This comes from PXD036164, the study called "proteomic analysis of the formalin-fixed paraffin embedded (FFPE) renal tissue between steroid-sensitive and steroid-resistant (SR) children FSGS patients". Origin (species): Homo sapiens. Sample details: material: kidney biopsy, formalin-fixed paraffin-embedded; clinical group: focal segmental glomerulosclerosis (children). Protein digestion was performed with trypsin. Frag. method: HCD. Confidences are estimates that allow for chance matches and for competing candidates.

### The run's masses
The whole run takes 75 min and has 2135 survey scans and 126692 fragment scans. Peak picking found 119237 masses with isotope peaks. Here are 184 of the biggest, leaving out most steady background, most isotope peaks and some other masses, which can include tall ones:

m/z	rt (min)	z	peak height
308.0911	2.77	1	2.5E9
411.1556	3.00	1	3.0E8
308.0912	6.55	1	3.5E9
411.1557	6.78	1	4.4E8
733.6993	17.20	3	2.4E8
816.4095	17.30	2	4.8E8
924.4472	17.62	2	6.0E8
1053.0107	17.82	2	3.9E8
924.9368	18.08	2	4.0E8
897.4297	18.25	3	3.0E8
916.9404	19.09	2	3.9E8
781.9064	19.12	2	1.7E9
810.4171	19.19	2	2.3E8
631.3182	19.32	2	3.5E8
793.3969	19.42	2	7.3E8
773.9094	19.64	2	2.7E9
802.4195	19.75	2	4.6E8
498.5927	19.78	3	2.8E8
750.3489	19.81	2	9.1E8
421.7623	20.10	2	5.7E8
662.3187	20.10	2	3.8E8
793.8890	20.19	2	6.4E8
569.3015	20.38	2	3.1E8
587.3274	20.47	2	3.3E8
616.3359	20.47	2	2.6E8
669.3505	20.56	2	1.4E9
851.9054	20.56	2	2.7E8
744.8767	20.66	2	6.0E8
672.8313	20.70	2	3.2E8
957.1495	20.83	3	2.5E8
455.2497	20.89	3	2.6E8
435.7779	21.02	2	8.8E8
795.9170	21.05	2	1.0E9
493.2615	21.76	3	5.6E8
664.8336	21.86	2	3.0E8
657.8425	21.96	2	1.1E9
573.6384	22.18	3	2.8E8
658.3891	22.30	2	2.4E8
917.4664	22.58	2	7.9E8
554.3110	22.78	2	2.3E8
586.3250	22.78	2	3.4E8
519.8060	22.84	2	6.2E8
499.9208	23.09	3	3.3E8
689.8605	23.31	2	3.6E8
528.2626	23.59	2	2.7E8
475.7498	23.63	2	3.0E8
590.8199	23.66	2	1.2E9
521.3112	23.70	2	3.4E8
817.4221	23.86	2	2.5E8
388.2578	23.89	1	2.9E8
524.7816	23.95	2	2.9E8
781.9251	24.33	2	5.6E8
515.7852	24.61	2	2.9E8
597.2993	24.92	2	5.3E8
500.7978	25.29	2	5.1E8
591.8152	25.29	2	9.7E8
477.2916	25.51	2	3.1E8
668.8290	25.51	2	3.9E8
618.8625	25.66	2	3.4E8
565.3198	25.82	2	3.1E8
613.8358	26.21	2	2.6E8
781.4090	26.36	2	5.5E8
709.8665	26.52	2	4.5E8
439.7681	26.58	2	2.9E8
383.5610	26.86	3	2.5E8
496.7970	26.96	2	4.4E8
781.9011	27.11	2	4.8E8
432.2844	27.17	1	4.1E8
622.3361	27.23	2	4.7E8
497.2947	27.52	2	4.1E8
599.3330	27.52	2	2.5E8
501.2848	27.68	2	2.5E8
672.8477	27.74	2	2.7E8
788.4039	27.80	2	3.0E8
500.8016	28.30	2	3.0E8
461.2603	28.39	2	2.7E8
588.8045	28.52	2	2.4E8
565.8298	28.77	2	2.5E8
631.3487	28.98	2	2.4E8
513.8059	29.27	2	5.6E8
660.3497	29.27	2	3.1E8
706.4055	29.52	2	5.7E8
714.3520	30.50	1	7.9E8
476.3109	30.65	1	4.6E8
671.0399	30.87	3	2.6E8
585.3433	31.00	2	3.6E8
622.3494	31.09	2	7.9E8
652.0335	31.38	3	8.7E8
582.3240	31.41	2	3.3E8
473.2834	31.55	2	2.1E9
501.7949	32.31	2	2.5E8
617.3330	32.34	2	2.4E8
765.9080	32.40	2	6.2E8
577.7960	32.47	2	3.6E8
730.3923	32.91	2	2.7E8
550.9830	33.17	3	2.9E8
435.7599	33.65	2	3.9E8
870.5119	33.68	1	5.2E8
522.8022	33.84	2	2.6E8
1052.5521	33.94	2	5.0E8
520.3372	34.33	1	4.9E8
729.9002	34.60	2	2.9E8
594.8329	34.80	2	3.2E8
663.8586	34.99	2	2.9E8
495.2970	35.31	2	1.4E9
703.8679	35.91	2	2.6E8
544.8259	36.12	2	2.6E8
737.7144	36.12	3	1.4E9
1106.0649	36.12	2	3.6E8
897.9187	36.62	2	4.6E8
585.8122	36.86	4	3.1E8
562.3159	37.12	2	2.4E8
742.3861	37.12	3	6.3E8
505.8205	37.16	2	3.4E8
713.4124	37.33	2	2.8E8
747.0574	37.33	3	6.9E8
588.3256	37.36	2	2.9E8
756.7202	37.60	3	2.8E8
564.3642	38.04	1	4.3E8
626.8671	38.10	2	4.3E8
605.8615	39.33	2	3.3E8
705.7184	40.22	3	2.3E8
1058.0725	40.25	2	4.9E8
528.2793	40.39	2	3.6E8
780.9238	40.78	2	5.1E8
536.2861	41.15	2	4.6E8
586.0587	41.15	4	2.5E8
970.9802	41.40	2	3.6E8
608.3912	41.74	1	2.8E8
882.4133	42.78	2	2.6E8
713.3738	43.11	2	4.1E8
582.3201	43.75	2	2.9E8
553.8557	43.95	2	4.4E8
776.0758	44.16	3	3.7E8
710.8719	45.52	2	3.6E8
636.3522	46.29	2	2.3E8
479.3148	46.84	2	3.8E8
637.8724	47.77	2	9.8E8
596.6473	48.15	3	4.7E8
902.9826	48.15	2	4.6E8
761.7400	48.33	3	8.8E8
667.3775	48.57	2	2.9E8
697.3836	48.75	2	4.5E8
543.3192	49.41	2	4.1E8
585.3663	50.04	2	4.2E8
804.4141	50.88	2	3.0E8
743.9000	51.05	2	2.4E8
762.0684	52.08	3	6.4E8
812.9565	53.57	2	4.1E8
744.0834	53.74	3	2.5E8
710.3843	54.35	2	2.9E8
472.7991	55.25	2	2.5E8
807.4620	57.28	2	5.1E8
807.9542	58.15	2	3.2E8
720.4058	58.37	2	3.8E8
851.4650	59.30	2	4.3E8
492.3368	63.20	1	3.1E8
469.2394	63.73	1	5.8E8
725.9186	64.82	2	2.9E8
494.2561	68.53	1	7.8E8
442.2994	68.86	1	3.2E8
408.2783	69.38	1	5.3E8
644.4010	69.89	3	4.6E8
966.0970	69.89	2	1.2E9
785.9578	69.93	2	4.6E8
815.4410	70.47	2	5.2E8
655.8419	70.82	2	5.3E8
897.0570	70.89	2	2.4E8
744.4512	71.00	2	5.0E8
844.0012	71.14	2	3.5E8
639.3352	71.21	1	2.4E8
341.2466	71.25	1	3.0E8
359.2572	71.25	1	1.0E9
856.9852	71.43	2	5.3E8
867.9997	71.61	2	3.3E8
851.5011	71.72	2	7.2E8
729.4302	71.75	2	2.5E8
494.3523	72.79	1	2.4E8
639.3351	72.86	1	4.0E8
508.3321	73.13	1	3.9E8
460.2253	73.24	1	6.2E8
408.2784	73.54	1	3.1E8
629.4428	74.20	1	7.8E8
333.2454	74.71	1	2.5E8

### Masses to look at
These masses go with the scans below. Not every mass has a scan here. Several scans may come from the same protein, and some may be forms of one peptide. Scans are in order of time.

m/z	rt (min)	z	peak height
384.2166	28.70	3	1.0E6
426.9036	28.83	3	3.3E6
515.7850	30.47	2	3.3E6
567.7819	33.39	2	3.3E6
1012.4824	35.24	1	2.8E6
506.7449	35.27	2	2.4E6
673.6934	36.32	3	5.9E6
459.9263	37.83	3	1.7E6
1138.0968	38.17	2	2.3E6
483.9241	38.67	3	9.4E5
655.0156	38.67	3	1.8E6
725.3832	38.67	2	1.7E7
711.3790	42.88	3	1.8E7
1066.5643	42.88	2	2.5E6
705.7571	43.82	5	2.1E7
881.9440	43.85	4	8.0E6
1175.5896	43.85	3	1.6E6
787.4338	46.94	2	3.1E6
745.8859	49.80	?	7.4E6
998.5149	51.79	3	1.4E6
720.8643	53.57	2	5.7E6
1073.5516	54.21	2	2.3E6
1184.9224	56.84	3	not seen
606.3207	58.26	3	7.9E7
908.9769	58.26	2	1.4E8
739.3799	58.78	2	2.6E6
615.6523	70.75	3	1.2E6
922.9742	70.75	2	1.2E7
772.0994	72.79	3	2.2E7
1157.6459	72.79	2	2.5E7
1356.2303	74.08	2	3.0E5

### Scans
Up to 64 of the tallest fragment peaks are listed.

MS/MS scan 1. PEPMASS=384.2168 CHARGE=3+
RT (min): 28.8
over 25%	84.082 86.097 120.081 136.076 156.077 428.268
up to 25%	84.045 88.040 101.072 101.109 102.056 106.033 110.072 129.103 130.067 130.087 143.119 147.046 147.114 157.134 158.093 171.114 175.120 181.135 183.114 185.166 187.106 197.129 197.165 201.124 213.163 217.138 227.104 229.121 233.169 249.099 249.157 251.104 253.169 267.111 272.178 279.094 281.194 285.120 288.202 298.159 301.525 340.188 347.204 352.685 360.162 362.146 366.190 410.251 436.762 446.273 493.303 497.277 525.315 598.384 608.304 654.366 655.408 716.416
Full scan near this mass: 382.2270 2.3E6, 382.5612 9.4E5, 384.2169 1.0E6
Peaks accounted for: 156.077 [y_1 +H]; 285.120 [y_2 +E]; 497.277 [y_4 +LV]; 158.093 [b_2^2+ +KW]; 428.268 [b_3 +L]; 525.315 [b_4 +P]; 654.366 [b_5 +E]; 267.111 [y_2-H2O]; 608.304 [y_5-H2O]; 298.159 [b_2-NH3]; 410.251 [b_3-H2O]; 101.109 [a_1]; 185.166 [LV-CO internal]; 201.124 [VE-CO internal]; 213.163 [LV internal]; 227.104 [PE internal]; 229.121 [VE internal]; 340.188 [LPE internal]; 84.045 [imm E-H2O]; 84.082 [imm K-NH3]; 86.097 [imm L/I]; 102.056 [imm E]; 110.072 [imm H]
Top candidate: KWLPELVEH
Estimated probability: 99%

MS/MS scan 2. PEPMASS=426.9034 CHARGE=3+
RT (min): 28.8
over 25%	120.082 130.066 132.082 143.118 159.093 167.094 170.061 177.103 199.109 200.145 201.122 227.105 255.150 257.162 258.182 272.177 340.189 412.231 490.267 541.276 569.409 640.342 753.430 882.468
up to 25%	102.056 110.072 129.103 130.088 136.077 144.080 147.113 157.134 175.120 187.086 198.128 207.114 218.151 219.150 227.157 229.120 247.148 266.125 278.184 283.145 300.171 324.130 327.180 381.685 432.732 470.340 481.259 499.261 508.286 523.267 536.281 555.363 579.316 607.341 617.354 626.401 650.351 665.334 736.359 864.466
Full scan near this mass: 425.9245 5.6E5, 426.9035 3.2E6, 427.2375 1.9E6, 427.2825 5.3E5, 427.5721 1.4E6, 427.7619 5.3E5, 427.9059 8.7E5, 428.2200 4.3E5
Peaks accounted for: 147.113 [y_1 +K]; 218.151 [y_2 +A]; 412.231 [y_3 +H(cam)]; 541.276 [y_4 +E]; 640.342 [y_5 +V]; 753.430 [y_6 +L]; 882.468 [y_7 +E]; 490.267 [y_8^2+ +P]; 327.180 [y_8^3+]; 300.171 [b_2 +WL]; 129.103 [y_1-H2O]; 130.088 [y_1-NH3]; 201.122 [y_2-NH3]; 523.267 [y_4-H2O]; 864.466 [y_7-H2O]; 432.732 [y_7-H2O^2+]; 481.259 [y_8-H2O^2+]; 272.177 [a_2]; 340.189 [LPE internal]; 536.281 [LVEH(cam) internal]; 102.056 [imm E]; 110.072 [imm H]; 159.093 [imm W]
Top candidate: WLPELVEH(cam)AK
Estimated probability: 75%

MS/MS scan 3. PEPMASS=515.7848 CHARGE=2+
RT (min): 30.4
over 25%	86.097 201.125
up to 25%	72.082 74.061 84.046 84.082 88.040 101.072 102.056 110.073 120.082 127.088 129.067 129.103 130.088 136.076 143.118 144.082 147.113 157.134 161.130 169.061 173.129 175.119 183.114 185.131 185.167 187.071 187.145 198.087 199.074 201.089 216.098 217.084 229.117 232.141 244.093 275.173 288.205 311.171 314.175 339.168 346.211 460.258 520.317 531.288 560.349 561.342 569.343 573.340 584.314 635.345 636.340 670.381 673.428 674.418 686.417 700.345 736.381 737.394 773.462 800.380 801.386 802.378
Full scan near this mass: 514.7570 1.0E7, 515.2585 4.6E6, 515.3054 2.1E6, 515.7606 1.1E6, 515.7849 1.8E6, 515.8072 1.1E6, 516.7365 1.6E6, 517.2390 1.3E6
Peaks accounted for: 175.119 [y_1 +R]; 232.141 [y_2 +G]; 460.258 [y_4 +LD]; 573.340 [y_5 +L]; 686.417 [y_6 +I]; 773.462 [y_7 +S]; 187.071 [b_2 +EG]; 169.061 [b_2-H2O]; 102.056 [a_1]; 198.087 [GAS-H2O internal]; 216.098 [GAS internal]; 84.046 [imm E-H2O]; 86.097 [imm L/I]; 88.040 [imm D]
Top candidate: EGASILLDGR
Estimated probability: 99%
Likely interfering peptide: EGGLLTLAGAK (2+), giving 147.113 [y_1]; 244.093 [b_3]; 275.173 [y_3]; 346.211 [y_4]; 673.428 [y_7]

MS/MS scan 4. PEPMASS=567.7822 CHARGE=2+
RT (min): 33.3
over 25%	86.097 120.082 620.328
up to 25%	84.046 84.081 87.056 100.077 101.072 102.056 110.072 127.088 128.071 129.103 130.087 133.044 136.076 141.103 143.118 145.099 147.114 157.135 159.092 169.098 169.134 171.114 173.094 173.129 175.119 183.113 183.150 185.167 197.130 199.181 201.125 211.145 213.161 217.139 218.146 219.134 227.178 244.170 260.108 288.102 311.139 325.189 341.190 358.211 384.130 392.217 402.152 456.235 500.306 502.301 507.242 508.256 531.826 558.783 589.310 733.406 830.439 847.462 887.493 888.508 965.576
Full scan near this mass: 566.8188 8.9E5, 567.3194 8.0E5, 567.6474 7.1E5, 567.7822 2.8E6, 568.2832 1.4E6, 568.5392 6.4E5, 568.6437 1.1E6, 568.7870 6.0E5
Peaks accounted for: 147.114 [y_1 +K]; 392.217 [y_4 +SGT]; 507.242 [y_5 +D]; 620.328 [y_6 +I]; 733.406 [y_7 +L]; 847.462 [y_8 +N]; 128.071 [b_1 +(fo)-V]; 288.102 [b_2 +C(cam)]; 402.152 [b_3 +N]; 129.103 [y_1-H2O]; 130.087 [y_1-NH3]; 358.211 [y_7-H2O^2+]; 830.439 [y_8-NH3]; 384.130 [b_3-H2O]; 100.077 [a_1]; 260.108 [a_2]; 558.783 [p-H2O^2+]; 84.081 [imm K-NH3]; 86.097 [imm L/I]; 87.056 [imm N]; 133.044 [imm C(cam)]
Top candidate: (fo)-VC(cam)NLIDSGTK
Estimated probability: 85%

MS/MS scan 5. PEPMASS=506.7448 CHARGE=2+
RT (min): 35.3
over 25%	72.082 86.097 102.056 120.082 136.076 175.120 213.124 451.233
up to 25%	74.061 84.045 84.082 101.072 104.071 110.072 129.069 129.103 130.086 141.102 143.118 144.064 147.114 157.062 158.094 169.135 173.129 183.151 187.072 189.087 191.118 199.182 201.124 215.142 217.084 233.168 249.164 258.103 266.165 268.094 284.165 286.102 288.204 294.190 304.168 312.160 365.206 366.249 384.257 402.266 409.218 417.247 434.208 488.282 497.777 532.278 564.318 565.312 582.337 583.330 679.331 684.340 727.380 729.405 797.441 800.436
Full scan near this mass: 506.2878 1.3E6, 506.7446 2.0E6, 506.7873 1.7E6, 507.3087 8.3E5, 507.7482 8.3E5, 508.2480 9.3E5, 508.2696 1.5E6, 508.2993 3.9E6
Peaks accounted for: 175.120 [y_1 +R]; 451.233 [y_3 +FE]; 564.318 [y_4 +I]; 727.380 [y_5 +Y]; 157.062 [b_2 +(fo)-AG]; 286.102 [b_3 +E]; 158.094 [y_1-NH3]; 434.208 [y_3-NH3]; 268.094 [b_3-H2O]; 187.072 [GE internal]; 84.045 [imm E-H2O]; 86.097 [imm L/I]; 102.056 [imm E]; 120.082 [imm F]; 136.076 [imm Y]
Top candidate: (fo)-AGEYIFER
Estimated probability: 85%

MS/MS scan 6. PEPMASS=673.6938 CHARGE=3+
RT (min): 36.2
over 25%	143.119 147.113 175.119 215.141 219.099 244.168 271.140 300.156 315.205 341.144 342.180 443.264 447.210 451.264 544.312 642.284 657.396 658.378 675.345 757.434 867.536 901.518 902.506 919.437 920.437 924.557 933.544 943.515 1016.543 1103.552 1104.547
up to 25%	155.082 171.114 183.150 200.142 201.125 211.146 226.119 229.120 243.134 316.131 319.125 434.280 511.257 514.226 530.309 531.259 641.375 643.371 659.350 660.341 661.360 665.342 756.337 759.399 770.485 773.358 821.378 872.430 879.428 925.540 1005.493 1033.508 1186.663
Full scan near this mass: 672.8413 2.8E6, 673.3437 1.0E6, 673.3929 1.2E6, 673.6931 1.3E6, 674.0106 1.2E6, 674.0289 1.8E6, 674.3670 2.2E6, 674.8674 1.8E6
Peaks accounted for: 147.113 [y_1 +K]; 443.264 [y_4 +PQA]; 544.312 [y_5 +T]; 657.396 [y_6 +I]; 770.485 [y_7 +L]; 867.536 [y_8 +P]; 924.557 [y_9 +G]; 271.140 [b_2 +(cam)-VN]; 342.180 [b_3 +A]; 514.226 [b_5 +GD]; 642.284 [b_6 +Q]; 200.142 [y_2-H2O]; 201.125 [y_2-NH3]; 226.119 [PGA internal]; 300.156 [ADL internal]; 511.257 [PGADLG internal]
Top candidate: (cam)-VNAGDQPGADLGPLITPQAK
Estimated probability: 75%

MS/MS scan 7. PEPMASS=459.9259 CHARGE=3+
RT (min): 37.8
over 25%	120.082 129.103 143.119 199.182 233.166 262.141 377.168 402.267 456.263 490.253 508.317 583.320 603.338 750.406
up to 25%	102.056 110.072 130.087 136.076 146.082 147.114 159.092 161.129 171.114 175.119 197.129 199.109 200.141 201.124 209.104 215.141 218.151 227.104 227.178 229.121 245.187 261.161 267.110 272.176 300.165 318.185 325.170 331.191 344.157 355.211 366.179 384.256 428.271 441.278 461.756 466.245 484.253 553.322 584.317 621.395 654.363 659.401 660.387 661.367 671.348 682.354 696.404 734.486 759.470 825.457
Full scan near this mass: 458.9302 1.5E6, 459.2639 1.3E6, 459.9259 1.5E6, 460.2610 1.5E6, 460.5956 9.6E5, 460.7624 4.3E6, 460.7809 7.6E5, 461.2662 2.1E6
Peaks accounted for: 147.114 [y_1 +K]; 218.151 [y_2 +A]; 355.211 [y_3 +H]; 484.253 [y_4 +E]; 583.320 [y_5 +V]; 696.404 [y_6 +L]; 825.457 [y_7 +E]; 461.756 [y_8^2+ +P]; 456.263 [b_3 +K(fo)WL]; 682.354 [b_5 +PE]; 130.087 [y_1-NH3]; 200.141 [y_2-H2O]; 201.124 [y_2-NH3]; 466.245 [y_4-H2O]; 325.170 [b_2-H2O]; 129.103 [a_1]; 428.271 [a_3]; 654.363 [a_5]; 366.179 [VEH internal]; 102.056 [imm E]; 110.072 [imm H]; 159.092 [imm W]
Top candidate: K(fo)WLPELVEHAK
Estimated probability: 70%
Other candidates: (fo)-KWLPELVEHAK [15%]
Positional isomers that this scan does not fully resolve.

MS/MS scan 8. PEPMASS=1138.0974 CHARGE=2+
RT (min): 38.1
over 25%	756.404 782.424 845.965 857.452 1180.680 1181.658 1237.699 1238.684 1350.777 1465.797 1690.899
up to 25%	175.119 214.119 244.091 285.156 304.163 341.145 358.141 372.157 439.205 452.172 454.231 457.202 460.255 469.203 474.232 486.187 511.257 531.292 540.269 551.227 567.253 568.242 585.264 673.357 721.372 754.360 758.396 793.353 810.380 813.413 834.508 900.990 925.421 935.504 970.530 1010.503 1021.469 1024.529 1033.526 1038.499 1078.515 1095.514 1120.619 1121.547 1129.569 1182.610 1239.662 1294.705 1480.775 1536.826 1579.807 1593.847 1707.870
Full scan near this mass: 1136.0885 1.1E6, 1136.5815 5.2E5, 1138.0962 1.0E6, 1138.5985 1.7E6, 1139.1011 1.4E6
Peaks accounted for: 175.119 [y_1 +R]; 304.163 [y_2 +E]; 460.255 [y_3 +K(fo)]; 531.292 [y_4 +A]; 756.404 [y_6 +PQ]; 857.452 [y_7 +T]; 970.530 [y_8 +I]; 1180.680 [y_10 +PL]; 1237.699 [y_11 +G]; 1350.777 [y_12 +L]; 1465.797 [y_13 +D]; 1536.826 [y_14 +A]; 1593.847 [y_15 +G]; 1690.899 [y_16 +P]; 845.965 [y_16^2+]; 214.119 [b_2 +VN]; 285.156 [b_3 +A]; 457.202 [b_5 +GD]; 585.264 [b_6 +Q]; 810.380 [b_9 +PGA]; 1038.499 [b_11 +DL]; 1095.514 [b_12 +G]; 900.990 [y_17-H2O^2+]; 567.253 [b_6-H2O]; 568.242 [b_6-NH3]; 793.353 [b_9-NH3]; 1021.469 [b_11-NH3]; 1129.569 [p-NH3^2+]; 341.145 [DQP internal]; 454.231 [PGADL internal]; 511.257 [PGADLG internal]
Top candidate: VNAGDQPGADLGPLITPQAK(fo)ER
Estimated probability: 90%

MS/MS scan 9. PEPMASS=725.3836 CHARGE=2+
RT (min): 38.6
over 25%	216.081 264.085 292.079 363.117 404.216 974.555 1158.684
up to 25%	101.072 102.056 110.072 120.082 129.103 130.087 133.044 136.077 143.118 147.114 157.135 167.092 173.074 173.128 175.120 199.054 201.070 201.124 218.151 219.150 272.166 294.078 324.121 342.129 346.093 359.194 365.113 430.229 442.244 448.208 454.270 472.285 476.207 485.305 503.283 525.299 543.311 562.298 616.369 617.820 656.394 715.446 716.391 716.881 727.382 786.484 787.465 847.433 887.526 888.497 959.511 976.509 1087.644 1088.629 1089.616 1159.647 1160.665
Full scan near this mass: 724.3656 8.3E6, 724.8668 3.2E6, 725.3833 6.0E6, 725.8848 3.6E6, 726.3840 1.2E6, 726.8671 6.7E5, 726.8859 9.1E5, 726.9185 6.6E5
Peaks accounted for: 147.114 [y_1 +K]; 218.151 [y_2 +A]; 404.216 [y_4 +GE]; 503.283 [y_5 +V]; 616.369 [y_6 +L]; 715.446 [y_7 +V]; 786.484 [y_8 +A]; 887.526 [y_9 +T]; 974.555 [y_10 +S]; 1087.644 [y_11 +L]; 1158.684 [y_12 +A]; 292.079 [b_2 +C(cam)M]; 363.117 [b_3 +A]; 476.207 [b_4 +L]; 129.103 [y_1-H2O]; 130.087 [y_1-NH3]; 201.124 [y_2-NH3]; 133.044 [a_1]; 264.085 [a_2]; 448.208 [a_4]; 359.194 [STAV internal]; 102.056 [imm E]
Top candidate: C(cam)MALSTAVLVGEAK
Estimated probability: 99%

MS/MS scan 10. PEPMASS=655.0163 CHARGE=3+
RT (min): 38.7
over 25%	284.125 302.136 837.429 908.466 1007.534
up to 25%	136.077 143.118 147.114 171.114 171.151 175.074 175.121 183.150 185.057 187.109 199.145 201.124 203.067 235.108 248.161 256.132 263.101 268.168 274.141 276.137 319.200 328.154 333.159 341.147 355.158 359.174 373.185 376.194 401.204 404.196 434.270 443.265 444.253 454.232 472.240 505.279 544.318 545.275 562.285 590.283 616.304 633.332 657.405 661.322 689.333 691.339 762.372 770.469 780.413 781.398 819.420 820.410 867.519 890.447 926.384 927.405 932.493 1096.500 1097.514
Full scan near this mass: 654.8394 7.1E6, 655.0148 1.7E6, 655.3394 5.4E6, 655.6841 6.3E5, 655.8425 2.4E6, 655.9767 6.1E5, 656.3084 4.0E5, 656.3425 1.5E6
Peaks accounted for: 147.114 [y_1 +K]; 443.265 [y_4 +PQA]; 544.318 [y_5 +T]; 657.405 [y_6 +I]; 770.469 [y_7 +L]; 867.519 [y_8 +P]; 434.270 [y_8^2+]; 932.493 [y_19^2+]; 926.384 [b_10]; 1096.500 [b_12 +LG]; 201.124 [y_2-NH3]; 187.109 [a_2]
Top candidate: VN(deam)AGDQPGADLGPLITPQAK
Estimated probability: 45%

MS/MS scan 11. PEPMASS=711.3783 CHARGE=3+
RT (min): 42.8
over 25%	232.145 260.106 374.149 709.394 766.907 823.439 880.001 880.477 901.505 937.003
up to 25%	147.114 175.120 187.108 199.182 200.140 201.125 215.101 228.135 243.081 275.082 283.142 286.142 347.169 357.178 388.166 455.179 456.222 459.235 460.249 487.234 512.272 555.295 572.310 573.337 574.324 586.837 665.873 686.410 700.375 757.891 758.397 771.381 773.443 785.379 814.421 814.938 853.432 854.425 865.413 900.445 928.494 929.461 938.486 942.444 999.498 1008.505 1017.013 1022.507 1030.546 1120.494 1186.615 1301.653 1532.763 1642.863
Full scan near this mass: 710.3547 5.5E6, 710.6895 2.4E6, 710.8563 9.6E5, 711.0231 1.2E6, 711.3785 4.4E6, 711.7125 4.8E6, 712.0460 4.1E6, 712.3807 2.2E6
Compared with scan 3, this peptide measures about 1101.56 Da heavier. Recurring here: scan 3's y_1, y_4, y_5 and y_6.
Peaks accounted for: 175.120 [y_1 +R]; 347.169 [y_3 +DG]; 460.249 [y_4 +L]; 573.337 [y_5 +L]; 686.410 [y_6 +I]; 773.443 [y_7 +S]; 901.505 [y_9 +GA]; 1030.546 [y_10 +E]; 586.837 [y_11^2+ +K(me)]; 665.873 [y_13^2+ +GT]; 709.394 [y_14^2+ +S]; 1532.763 [y_15 +D]; 766.907 [y_15^2+]; 823.439 [y_16^2+ +I]; 880.001 [y_17^2+ +L]; 937.003 [y_18^2+ +N]; 1017.013 [y_19^2+ +C(cam)]; 260.106 [b_2 +VC(cam)]; 374.149 [b_3 +N]; 487.234 [b_4 +L]; 700.375 [y_14-H2O^2+]; 757.891 [y_15-H2O^2+]; 758.397 [y_15-NH3^2+]; 814.421 [y_16-H2O^2+]; 814.938 [y_16-NH3^2+]; 928.494 [y_18-NH3^2+]; 1008.505 [y_19-NH3^2+]; 942.444 [b_9-H2O]; 771.381 [b_15-H2O^2+]; 459.235 [a_4]; 200.140 [NL-CO internal]; 201.125 [SI internal]; 228.135 [NL internal]; 275.082 [C(cam)N internal]; 286.142 [LDG internal]; 388.166 [C(cam)NL internal]
Top candidate: VC(cam)NLIDSGTK(me)EGASILLDGR
Estimated probability: 90%

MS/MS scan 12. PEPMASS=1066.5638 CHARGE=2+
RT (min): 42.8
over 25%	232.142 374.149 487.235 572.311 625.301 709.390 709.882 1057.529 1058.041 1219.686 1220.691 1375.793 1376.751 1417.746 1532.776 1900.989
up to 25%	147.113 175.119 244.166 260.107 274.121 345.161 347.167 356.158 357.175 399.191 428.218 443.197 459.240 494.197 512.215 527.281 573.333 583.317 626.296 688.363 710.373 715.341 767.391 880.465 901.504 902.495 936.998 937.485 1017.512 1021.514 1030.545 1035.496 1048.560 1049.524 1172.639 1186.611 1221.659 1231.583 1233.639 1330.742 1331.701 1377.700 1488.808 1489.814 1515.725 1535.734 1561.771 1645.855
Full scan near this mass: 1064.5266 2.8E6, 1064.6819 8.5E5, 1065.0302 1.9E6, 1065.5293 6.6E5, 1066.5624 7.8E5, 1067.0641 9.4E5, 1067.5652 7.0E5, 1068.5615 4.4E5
The same neutral mass as scan 11, in a different charge state and at about the same time. Shared peaks include that scan's y_1, y_3, y_5, y_9, y_10, y_14^2+, y_15 and y_18^2+.
Peaks accounted for: 175.119 [y_1 +R]; 232.142 [y_2 +G]; 347.167 [y_3 +D]; 573.333 [y_5 +LL]; 901.504 [y_9]; 1030.545 [y_10 +E]; 1330.742 [y_13 +GTK(me)]; 1417.746 [y_14 +S]; 709.390 [y_14^2+]; 1532.776 [y_15 +D]; 1645.855 [y_16 +I]; 936.998 [y_18^2+ +NL]; 260.107 [b_2 +VC(cam)]; 374.149 [b_3 +N]; 487.235 [b_4 +L]; 715.341 [b_6 +ID]; 1231.583 [b_11]; 1900.989 [b_18]; 459.240 [a_4]; 1057.529 [p-H2O^2+]; 1058.041 [p-NH3^2+]; 244.166 [TK(me) internal]
Top candidate: VC(cam)NLIDSGTK(me)EGASILLDGR
Estimated probability: 85%

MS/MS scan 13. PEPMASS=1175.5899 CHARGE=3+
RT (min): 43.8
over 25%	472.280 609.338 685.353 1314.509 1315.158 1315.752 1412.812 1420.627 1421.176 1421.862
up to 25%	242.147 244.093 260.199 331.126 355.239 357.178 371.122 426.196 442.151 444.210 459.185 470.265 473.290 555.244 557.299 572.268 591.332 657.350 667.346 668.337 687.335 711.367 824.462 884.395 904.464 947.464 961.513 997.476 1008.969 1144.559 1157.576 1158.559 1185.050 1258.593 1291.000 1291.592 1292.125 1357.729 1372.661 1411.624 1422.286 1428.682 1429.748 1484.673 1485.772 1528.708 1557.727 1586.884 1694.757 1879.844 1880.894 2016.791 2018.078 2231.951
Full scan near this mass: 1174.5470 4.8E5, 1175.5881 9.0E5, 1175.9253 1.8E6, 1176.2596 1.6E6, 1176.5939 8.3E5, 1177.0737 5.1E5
Peaks accounted for: 260.199 [y_2 +IK]; 472.280 [y_4 +PD]; 609.338 [y_5 +H]; 884.395 [y_7 +C(cam)D]; 997.476 [y_8 +I]; 1144.559 [y_9 +F]; 1258.593 [y_10 +N]; 1428.682 [y_12 +AV]; 1557.727 [y_13 +E]; 1879.844 [y_16 +GQH]; 1008.969 [y_17^2+ +H]; 355.239 [b_3 +LLQ]; 470.265 [b_4 +D]; 557.299 [b_5 +S]; 685.353 [b_7 +GA]; 591.332 [y_5-H2O]; 667.346 [b_7-H2O]; 668.337 [b_7-NH3]; 331.126 [QDS internal]; 357.178 [LQD internal]; 444.210 [LQDS internal]
Top candidate: LLQDSGAPDGTLNIIHGQHEAVNFIC(cam)DHPDIK
Estimated probability: 90%

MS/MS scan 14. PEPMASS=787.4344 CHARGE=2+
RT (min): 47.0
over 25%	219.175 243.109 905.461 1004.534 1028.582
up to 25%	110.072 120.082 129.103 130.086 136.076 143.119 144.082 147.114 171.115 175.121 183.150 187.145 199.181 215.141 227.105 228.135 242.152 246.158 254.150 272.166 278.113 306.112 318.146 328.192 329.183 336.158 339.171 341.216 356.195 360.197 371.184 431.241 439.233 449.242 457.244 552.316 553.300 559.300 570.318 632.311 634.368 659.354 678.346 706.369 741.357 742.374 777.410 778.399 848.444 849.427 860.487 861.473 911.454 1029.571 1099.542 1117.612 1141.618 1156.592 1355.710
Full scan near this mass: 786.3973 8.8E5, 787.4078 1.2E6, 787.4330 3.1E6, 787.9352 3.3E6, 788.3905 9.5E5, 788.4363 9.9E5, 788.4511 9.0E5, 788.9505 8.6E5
Peaks accounted for: 175.121 [y_1 +R]; 360.197 [y_3 +GQ]; 431.241 [y_4 +A]; 559.300 [y_6 +GA]; 706.369 [y_7 +F]; 777.410 [y_8 +A]; 848.444 [y_9 +A]; 905.461 [y_10 +G]; 1004.534 [y_11 +V]; 1117.612 [y_12 +L]; 215.141 [b_2 +TL]; 329.183 [b_3 +N]; 457.244 [b_4 +Q]; 570.318 [b_5 +L]; 439.233 [b_4-H2O]; 552.316 [b_5-H2O]; 553.300 [b_5-NH3]; 187.145 [a_2]; 228.135 [LN internal]; 242.152 [QL internal]; 243.109 [NQ internal]; 356.195 [LNQ internal]; 120.082 [imm F]
Top candidate: TLNQLVGAAFGAAGQR
Estimated probability: 99%

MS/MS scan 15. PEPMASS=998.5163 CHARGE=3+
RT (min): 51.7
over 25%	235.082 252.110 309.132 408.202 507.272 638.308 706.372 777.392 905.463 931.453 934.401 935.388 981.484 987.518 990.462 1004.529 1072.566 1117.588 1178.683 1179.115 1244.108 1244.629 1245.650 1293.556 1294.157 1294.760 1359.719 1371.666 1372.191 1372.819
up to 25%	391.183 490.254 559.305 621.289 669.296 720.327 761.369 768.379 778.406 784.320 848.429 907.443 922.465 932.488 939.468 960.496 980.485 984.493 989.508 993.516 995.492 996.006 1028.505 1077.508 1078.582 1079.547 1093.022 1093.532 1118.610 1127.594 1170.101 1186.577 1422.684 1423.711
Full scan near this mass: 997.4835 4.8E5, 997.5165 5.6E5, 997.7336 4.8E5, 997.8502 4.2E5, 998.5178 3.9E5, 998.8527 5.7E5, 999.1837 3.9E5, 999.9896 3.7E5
Relative to scan 14, the neutral mass is about 1419.67 Da heavier. Recurring here: scan 14's y_6, y_7, y_8, y_9, y_10 and y_11.
Peaks accounted for: 559.305 [y_6]; 706.372 [y_7 +F]; 777.392 [y_8 +A]; 848.429 [y_9 +A]; 905.463 [y_10 +G]; 1004.529 [y_11 +V]; 1245.650 [y_13 +QL]; 1359.719 [y_14 +N]; 1072.566 [y_21^2+]; 1244.108 [y_24^2+ +MPD]; 960.496 [y_28^3+]; 252.110 [b_2 +NH]; 309.132 [b_3 +G]; 408.202 [b_4 +V]; 507.272 [b_5 +V]; 638.308 [b_6 +M]; 761.369 [b_14^2+]; 995.492 [b_18^2+]; 987.518 [y_11-NH3]; 778.406 [y_16-H2O^2+]; 1170.101 [y_23-NH3^2+]; 235.082 [b_2-NH3]; 621.289 [b_6-NH3]
Top candidate: NHGVVMPDANK(me)ENTLNQLVGAAFGAAGQR
Estimated probability: 60%
Other candidates: NHGVVMPDANKE(me)NTLNQLVGAAFGAAGQR [25%]
Positional isomers that this scan does not fully resolve.

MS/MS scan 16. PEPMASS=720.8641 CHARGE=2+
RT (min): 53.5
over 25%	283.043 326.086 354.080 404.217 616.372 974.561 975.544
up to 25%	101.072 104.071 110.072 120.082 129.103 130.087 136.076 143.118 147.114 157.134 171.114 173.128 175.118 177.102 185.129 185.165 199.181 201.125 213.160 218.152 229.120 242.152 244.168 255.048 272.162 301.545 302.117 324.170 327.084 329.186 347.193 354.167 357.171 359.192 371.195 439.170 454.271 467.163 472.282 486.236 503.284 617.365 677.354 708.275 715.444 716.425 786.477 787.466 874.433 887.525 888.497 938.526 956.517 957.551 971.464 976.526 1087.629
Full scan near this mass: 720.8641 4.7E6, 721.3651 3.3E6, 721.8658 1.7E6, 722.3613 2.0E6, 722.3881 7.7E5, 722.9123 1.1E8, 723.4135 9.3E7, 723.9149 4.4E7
Relative to scan 9, the neutral mass is about 9.04 Da lighter. Shared peaks include that scan's y_4, y_5, y_6, y_7, y_8, y_9, y_10 and y_11. Shifted by that mass: scan 9's b_2 to 283.043, b_3 to 354.080, b_4 to 467.163.
Peaks accounted for: 147.114 [y_1 +K]; 218.152 [y_2 +A]; 347.193 [y_3 +E]; 404.217 [y_4 +G]; 503.284 [y_5 +V]; 616.372 [y_6 +L]; 715.444 [y_7 +V]; 786.477 [y_8 +A]; 887.525 [y_9 +T]; 974.561 [y_10 +S]; 1087.629 [y_11 +L]; 283.043 [b_2 +C(triox)M]; 354.080 [b_3 +A]; 467.163 [b_4 +L]; 129.103 [y_1-H2O]; 130.087 [y_1-NH3]; 201.125 [y_2-NH3]; 329.186 [y_3-H2O]; 708.275 [b_7-H2O]; 255.048 [a_2]; 326.086 [a_3]; 439.170 [a_4]; 143.118 [AV-CO internal]; 157.134 [AL-CO internal]; 171.114 [AV internal]; 185.129 [AL internal]; 185.165 [VL-CO internal]; 213.160 [VL internal]; 272.162 [ALS internal]; 359.192 [STAV internal]
Top candidate: C(triox)MALSTAVLVGEAK
Estimated probability: 90%

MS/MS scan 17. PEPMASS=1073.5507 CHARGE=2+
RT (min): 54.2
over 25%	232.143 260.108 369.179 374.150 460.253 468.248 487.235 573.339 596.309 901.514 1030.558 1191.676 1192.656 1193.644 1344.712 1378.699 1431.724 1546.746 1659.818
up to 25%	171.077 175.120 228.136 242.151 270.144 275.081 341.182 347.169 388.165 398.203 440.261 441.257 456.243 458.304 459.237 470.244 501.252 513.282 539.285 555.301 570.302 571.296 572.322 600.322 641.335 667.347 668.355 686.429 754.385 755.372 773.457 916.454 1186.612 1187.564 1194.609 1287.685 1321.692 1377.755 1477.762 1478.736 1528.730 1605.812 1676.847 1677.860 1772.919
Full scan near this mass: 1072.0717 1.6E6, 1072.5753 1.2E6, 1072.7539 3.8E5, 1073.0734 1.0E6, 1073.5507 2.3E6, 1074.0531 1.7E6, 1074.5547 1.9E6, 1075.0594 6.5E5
Compared with scan 11, this peptide measures about 13.97 Da heavier. The peaks in common include scan 11's b_4, y_1, y_3, y_4, y_5, y_7, y_9 and y_10.
Peaks accounted for: 175.120 [y_1 +R]; 232.143 [y_2 +G]; 347.169 [y_3 +D]; 460.253 [y_4 +L]; 573.339 [y_5 +L]; 686.429 [y_6 +I]; 773.457 [y_7 +S]; 901.514 [y_9 +GA]; 1030.558 [y_10 +E]; 1287.685 [y_12 +TK(fo)]; 1344.712 [y_13 +G]; 1772.919 [y_17]; 260.108 [b_2 +VC(cam)]; 374.150 [b_3 +N]; 487.235 [b_4 +L]; 600.322 [b_5 +I]; 459.237 [a_4]; 572.322 [a_5]; 388.165 [C(cam)NL internal]; 501.252 [C(cam)NLI internal]
Top candidate: VC(cam)NLIDSGTK(fo)EGASILLDGR
Estimated probability: 90%

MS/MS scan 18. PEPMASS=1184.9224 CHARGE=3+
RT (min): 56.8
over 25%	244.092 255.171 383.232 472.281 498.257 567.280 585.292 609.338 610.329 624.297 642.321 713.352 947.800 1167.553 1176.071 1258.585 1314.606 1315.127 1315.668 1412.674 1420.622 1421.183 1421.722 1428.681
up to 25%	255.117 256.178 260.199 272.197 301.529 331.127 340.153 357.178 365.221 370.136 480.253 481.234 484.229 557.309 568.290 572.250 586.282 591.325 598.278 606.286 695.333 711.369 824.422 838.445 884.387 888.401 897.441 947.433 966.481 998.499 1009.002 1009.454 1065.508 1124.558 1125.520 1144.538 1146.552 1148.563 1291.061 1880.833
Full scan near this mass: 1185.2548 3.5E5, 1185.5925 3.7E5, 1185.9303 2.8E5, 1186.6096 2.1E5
Peaks accounted for: 260.199 [y_2 +IK]; 472.281 [y_4 +PD]; 609.338 [y_5 +H]; 884.387 [y_7 +C(cam)D]; 1144.538 [y_9 +FI]; 1258.585 [y_10 +N]; 1428.681 [y_12 +AV]; 1065.508 [y_18^2+]; 255.171 [b_2 +(fo)-LL]; 383.232 [b_3 +Q]; 498.257 [b_4 +D]; 585.292 [b_5 +S]; 642.321 [b_6 +G]; 713.352 [b_7 +A]; 998.499 [b_19^2+]; 591.325 [y_5-H2O]; 365.221 [b_3-H2O]; 480.253 [b_4-H2O]; 481.234 [b_4-NH3]; 567.280 [b_5-H2O]; 624.297 [b_6-H2O]; 695.333 [b_7-H2O]; 244.092 [QD internal]; 331.127 [QDS internal]; 357.178 [LQD internal]
Top candidate: (fo)-LLQDSGAPDGTLNIIHGQHEAVNFIC(cam)DHPDIK
Estimated probability: 40%

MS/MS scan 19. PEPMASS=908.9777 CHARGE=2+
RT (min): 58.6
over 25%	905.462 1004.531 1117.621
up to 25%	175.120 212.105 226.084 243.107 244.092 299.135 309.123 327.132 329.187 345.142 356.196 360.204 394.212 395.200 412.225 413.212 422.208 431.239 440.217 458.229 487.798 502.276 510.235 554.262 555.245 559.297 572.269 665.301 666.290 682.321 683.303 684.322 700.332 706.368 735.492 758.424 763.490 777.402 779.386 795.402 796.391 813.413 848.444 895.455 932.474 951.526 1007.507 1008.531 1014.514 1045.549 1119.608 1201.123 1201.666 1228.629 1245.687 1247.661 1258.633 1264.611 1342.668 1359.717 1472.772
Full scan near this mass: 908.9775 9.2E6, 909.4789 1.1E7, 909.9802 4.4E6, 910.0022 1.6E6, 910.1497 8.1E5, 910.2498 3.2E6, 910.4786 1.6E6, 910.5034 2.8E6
Against scan 14, this peptide measures about 243.09 Da heavier. Shared peaks include scan 14's y_4, y_6, y_7, y_8, y_9, y_10, y_11 and y_12. Shifted by that mass: scan 14's b_2 to 458.229 (b_4 here), b_3 to 572.269 (b_5 here), b_4 to 700.332 (b_6 here), b_5 to 813.413 (b_7 here).
Peaks accounted for: 175.120 [y_1 +R]; 360.204 [y_3 +GQ]; 431.239 [y_4 +A]; 502.276 [y_5 +A]; 559.297 [y_6 +G]; 706.368 [y_7 +F]; 777.402 [y_8 +A]; 848.444 [y_9 +A]; 905.462 [y_10 +G]; 1004.531 [y_11 +V]; 1117.621 [y_12 +L]; 1245.687 [y_13 +Q]; 1359.717 [y_14 +N]; 1472.772 [y_15 +L]; 244.092 [b_2 +EN]; 345.142 [b_3 +T]; 458.229 [b_4 +L]; 572.269 [b_5 +N]; 700.332 [b_6 +Q]; 813.413 [b_7 +L]; 1258.633 [b_12]; 1228.629 [y_13-NH3]; 1342.668 [y_14-NH3]; 226.084 [b_2-H2O]; 327.132 [b_3-H2O]; 440.217 [b_4-H2O]; 554.262 [b_5-H2O]; 555.245 [b_5-NH3]; 682.321 [b_6-H2O]; 683.303 [b_6-NH3]; 795.402 [b_7-H2O]; 796.391 [b_7-NH3]; 895.455 [b_8-NH3]; 356.196 [LNQ internal]
Top candidate: ENTLNQLVGAAFGAAGQR
Estimated probability: 99%

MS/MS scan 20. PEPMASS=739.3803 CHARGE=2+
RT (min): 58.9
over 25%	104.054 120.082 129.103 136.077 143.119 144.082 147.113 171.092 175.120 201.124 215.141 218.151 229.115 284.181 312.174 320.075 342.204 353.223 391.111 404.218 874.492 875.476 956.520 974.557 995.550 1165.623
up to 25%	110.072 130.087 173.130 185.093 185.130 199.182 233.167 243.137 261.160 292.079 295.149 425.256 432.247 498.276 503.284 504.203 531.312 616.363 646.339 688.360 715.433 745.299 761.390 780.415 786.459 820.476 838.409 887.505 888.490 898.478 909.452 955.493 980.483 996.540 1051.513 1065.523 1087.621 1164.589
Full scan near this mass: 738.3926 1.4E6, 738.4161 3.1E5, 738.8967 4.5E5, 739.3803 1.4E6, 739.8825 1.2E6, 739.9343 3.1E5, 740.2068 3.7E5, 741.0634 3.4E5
Against scan 9, the neutral mass is about 27.99 Da heavier. Recurring here: scan 9's y_1, y_2, y_4, y_5, y_6, y_7, y_10 and y_11. Shifted by that mass: that scan's b_2 to 320.075, b_3 to 391.111, b_4 to 504.203.
Peaks accounted for: 147.113 [y_1 +K]; 218.151 [y_2 +A]; 404.218 [y_4 +GE]; 503.284 [y_5 +V]; 616.363 [y_6 +L]; 715.433 [y_7 +V]; 786.459 [y_8 +A]; 887.505 [y_9 +T]; 974.557 [y_10 +S]; 1087.621 [y_11 +L]; 320.075 [b_2 +(fo)-C(cam)M]; 391.111 [b_3 +A]; 504.203 [b_4 +L]; 129.103 [y_1-H2O]; 130.087 [y_1-NH3]; 201.124 [y_2-NH3]; 745.299 [b_7-H2O]; 292.079 [a_2]; 104.054 [imm M]
Top candidate: (fo)-C(cam)MALSTAVLVGEAK
Estimated probability: 90%

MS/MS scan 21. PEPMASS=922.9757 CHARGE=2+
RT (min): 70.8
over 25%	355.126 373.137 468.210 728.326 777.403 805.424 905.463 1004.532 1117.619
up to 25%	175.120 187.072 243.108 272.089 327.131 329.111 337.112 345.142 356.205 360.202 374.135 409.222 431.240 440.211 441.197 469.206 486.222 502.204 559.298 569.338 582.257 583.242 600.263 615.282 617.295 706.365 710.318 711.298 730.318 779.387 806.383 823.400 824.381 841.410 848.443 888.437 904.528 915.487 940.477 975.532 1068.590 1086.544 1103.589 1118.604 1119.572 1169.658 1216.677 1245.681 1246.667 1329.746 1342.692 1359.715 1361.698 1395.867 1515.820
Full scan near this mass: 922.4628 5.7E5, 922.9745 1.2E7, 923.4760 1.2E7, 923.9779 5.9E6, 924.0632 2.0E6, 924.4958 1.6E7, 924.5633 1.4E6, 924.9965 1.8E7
Against scan 19, this peptide measures about 28.00 Da heavier. Recurring here: that scan's y_7, y_8, y_9, y_10, y_11, y_12, y_13 and y_14. Shifted by that mass: that scan's b_2 to 272.089, b_3 to 373.137, b_4 to 486.222, b_5 to 600.263, b_6 to 728.326.
Peaks accounted for: 175.120 [y_1 +R]; 360.202 [y_3 +GQ]; 431.240 [y_4 +A]; 559.298 [y_6 +GA]; 706.365 [y_7 +F]; 777.403 [y_8 +A]; 848.443 [y_9 +A]; 905.463 [y_10 +G]; 1004.532 [y_11 +V]; 1117.619 [y_12 +L]; 1245.681 [y_13 +Q]; 1359.715 [y_14 +N]; 272.089 [b_2 +(fo)-EN]; 373.137 [b_3 +T]; 486.222 [b_4 +L]; 600.263 [b_5 +N]; 728.326 [b_6 +Q]; 841.410 [b_7 +L]; 940.477 [b_8 +V]; 888.437 [y_10-NH3]; 1342.692 [y_14-NH3]; 355.126 [b_3-H2O]; 468.210 [b_4-H2O]; 582.257 [b_5-H2O]; 583.242 [b_5-NH3]; 710.318 [b_6-H2O]; 711.298 [b_6-NH3]; 823.400 [b_7-H2O]; 824.381 [b_7-NH3]; 345.142 [a_3]; 243.108 [NQ internal]
Top candidate: (fo)-ENTLNQLVGAAFGAAGQR
Estimated probability: 85%

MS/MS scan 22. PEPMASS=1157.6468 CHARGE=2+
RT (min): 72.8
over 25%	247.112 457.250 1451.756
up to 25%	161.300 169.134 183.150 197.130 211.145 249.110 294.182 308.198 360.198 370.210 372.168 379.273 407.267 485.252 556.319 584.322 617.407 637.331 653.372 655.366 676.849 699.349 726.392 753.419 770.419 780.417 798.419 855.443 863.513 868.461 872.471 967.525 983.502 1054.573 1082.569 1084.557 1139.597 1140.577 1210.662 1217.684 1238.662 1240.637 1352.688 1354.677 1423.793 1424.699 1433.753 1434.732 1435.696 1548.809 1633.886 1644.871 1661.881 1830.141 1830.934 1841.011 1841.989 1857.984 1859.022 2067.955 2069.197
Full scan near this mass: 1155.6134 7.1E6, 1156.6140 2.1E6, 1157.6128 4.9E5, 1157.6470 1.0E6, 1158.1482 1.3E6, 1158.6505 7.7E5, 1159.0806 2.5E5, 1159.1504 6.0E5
Peaks accounted for: 247.112 [y_2 +PM]; 360.198 [y_3 +L]; 457.250 [y_4 +P]; 556.319 [y_5 +V]; 653.372 [y_6 +P]; 863.513 [y_8 +PI]; 372.168 [b_3 +YAH]; 485.252 [b_4 +L]; 584.322 [b_5 +V]; 699.349 [b_6 +D]; 798.419 [b_7 +V]; 855.443 [b_8 +G]; 983.502 [b_9 +Q]; 1082.569 [b_10 +V]; 1139.597 [b_11 +G]; 1238.662 [b_12 +V]; 1352.688 [b_13 +N]; 676.849 [b_13^2+]; 1451.756 [b_14 +V]; 726.392 [b_14^2+]; 1548.809 [b_15 +P]; 780.417 [b_7-H2O]; 1433.753 [b_14-H2O]; 1434.732 [b_14-NH3]; 1644.871 [b_16-NH3]; 1841.011 [b_18-NH3]; 770.419 [a_7]; 1054.573 [a_10]; 1210.662 [a_12]; 169.134 [VP-CO internal]; 183.150 [PI-CO internal]; 197.130 [VP internal]; 211.145 [PI internal]; 294.182 [PVP internal]; 308.198 [PIP internal]; 370.210 [VGVN internal]; 407.267 [VPIP internal]; 617.407 [PIPVPL internal]
Top candidate: YAHLVDVGQVGVNVPIPVPLPM
Estimated probability: 99%

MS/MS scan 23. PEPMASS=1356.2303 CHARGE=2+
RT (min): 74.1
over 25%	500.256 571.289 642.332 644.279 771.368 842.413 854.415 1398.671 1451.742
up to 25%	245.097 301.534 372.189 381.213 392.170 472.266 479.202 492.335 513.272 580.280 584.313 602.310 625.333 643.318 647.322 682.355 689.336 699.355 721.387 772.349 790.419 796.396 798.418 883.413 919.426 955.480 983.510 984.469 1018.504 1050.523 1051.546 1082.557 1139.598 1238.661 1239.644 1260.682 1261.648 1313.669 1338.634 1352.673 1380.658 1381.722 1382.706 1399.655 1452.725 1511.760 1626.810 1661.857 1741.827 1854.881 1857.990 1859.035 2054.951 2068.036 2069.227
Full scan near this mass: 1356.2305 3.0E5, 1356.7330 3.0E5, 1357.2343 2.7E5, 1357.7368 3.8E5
Relative to scan 22, the neutral mass is about 397.17 Da heavier. The peaks in common include scan 22's b_6, b_7, b_9, b_10, b_11, b_12, b_13 and b_14. Shifted by that mass: scan 22's y_2 to 644.279 (y_5 here), y_4 to 854.415 (y_7 here), y_6 to 1050.523 (y_9 here), y_8 to 1260.682 (y_11 here).
Peaks accounted for: 644.279 [y_5]; 854.415 [y_7 +PL]; 1050.523 [y_9 +PV]; 1260.682 [y_11 +PI]; 584.313 [b_5]; 699.355 [b_6 +D]; 798.418 [b_7 +V]; 983.510 [b_9 +GQ]; 1082.557 [b_10 +V]; 1139.598 [b_11 +G]; 1238.661 [b_12 +V]; 1352.673 [b_13 +N]; 1451.742 [b_14 +V]; 1857.990 [b_18]; 580.280 [y_5-CH4SO]; 790.419 [y_7-CH4SO]; 479.202 [PM(ox)FS internal]; 689.336 [PLPM(ox)FS internal]
Top candidate: YAHLVDVGQVGVNVPIPVPLPM(ox)FSF
Estimated probability: 70%
Other candidates: YAHLVDVGQVGVNVPIPVPLP(ox)MFSF [25%]
Positional isomers that this scan does not fully resolve.

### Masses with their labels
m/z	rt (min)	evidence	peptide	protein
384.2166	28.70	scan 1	KWLPELVEH	ALDH6A1
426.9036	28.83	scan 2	WLPELVEH(cam)AK (uncertain)	ALDH6A1, if the peptide is right
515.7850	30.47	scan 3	EGASILLDGR	ALDH6A1
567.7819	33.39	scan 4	(fo)-VC(cam)NLIDSGTK	ALDH6A1
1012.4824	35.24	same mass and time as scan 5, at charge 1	(fo)-AGEYIFER	ALDH6A1
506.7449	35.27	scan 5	(fo)-AGEYIFER	ALDH6A1
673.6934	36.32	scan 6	(cam)-VNAGDQPGADLGPLITPQAK (uncertain)	ALDH6A1, if the peptide is right
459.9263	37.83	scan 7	K(fo)WLPELVEHAK (site uncertain)	ALDH6A1
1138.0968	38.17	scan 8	VNAGDQPGADLGPLITPQAK(fo)ER	ALDH6A1
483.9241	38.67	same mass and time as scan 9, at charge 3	C(cam)MALSTAVLVGEAK	ALDH6A1
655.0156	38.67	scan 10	VN(deam)AGDQPGADLGPLITPQAK (only a guess)	ALDH6A1, if the peptide is right
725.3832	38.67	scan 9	C(cam)MALSTAVLVGEAK	ALDH6A1
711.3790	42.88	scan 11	VC(cam)NLIDSGTK(me)EGASILLDGR	ALDH6A1
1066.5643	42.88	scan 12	VC(cam)NLIDSGTK(me)EGASILLDGR	ALDH6A1
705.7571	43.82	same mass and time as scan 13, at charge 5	LLQDSGAPDGTLNIIHGQHEAVNFIC(cam)DHPDIK	ALDH6A1
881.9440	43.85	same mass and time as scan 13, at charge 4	LLQDSGAPDGTLNIIHGQHEAVNFIC(cam)DHPDIK	ALDH6A1
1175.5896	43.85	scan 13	LLQDSGAPDGTLNIIHGQHEAVNFIC(cam)DHPDIK	ALDH6A1
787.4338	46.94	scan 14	TLNQLVGAAFGAAGQR	ALDH6A1
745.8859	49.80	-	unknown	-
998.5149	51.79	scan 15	NHGVVMPDANK(me)ENTLNQLVGAAFGAAGQR (site uncertain)	ALDH6A1
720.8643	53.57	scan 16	C(triox)MALSTAVLVGEAK	ALDH6A1
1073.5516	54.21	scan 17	VC(cam)NLIDSGTK(fo)EGASILLDGR	ALDH6A1
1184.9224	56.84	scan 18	(fo)-LLQDSGAPDGTLNIIHGQHEAVNFIC(cam)DHPDIK (only a guess)	ALDH6A1, if the peptide is right
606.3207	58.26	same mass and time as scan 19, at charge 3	ENTLNQLVGAAFGAAGQR	ALDH6A1
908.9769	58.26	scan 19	ENTLNQLVGAAFGAAGQR	ALDH6A1
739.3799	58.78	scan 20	(fo)-C(cam)MALSTAVLVGEAK	ALDH6A1
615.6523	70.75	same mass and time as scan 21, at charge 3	(fo)-ENTLNQLVGAAFGAAGQR	ALDH6A1
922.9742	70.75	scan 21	(fo)-ENTLNQLVGAAFGAAGQR	ALDH6A1
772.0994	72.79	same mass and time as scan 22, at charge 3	YAHLVDVGQVGVNVPIPVPLPM	ALDH6A1
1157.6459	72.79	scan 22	YAHLVDVGQVGVNVPIPVPLPM	ALDH6A1
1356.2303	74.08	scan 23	YAHLVDVGQVGVNVPIPVPLPM(ox)FSF (site uncertain)	ALDH6A1

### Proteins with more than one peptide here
- Scans 1, 3, 4, 5, 7, 8, 9, 11, 12, 13, 14, 15, 16, 17, 19, 20, 21, 22 and 23: 14 peptides of Methylmalonate-semialdehyde/malonate-semialdehyde dehydrogenase [acylating], mitochondrial (ALDH6A1, Q02252). These scans cover residues 224-255, 265-272, 288-341, 345-386 and 460-484 of its 535 residues. Scans 2, 6, 10 and 18 may belong here too.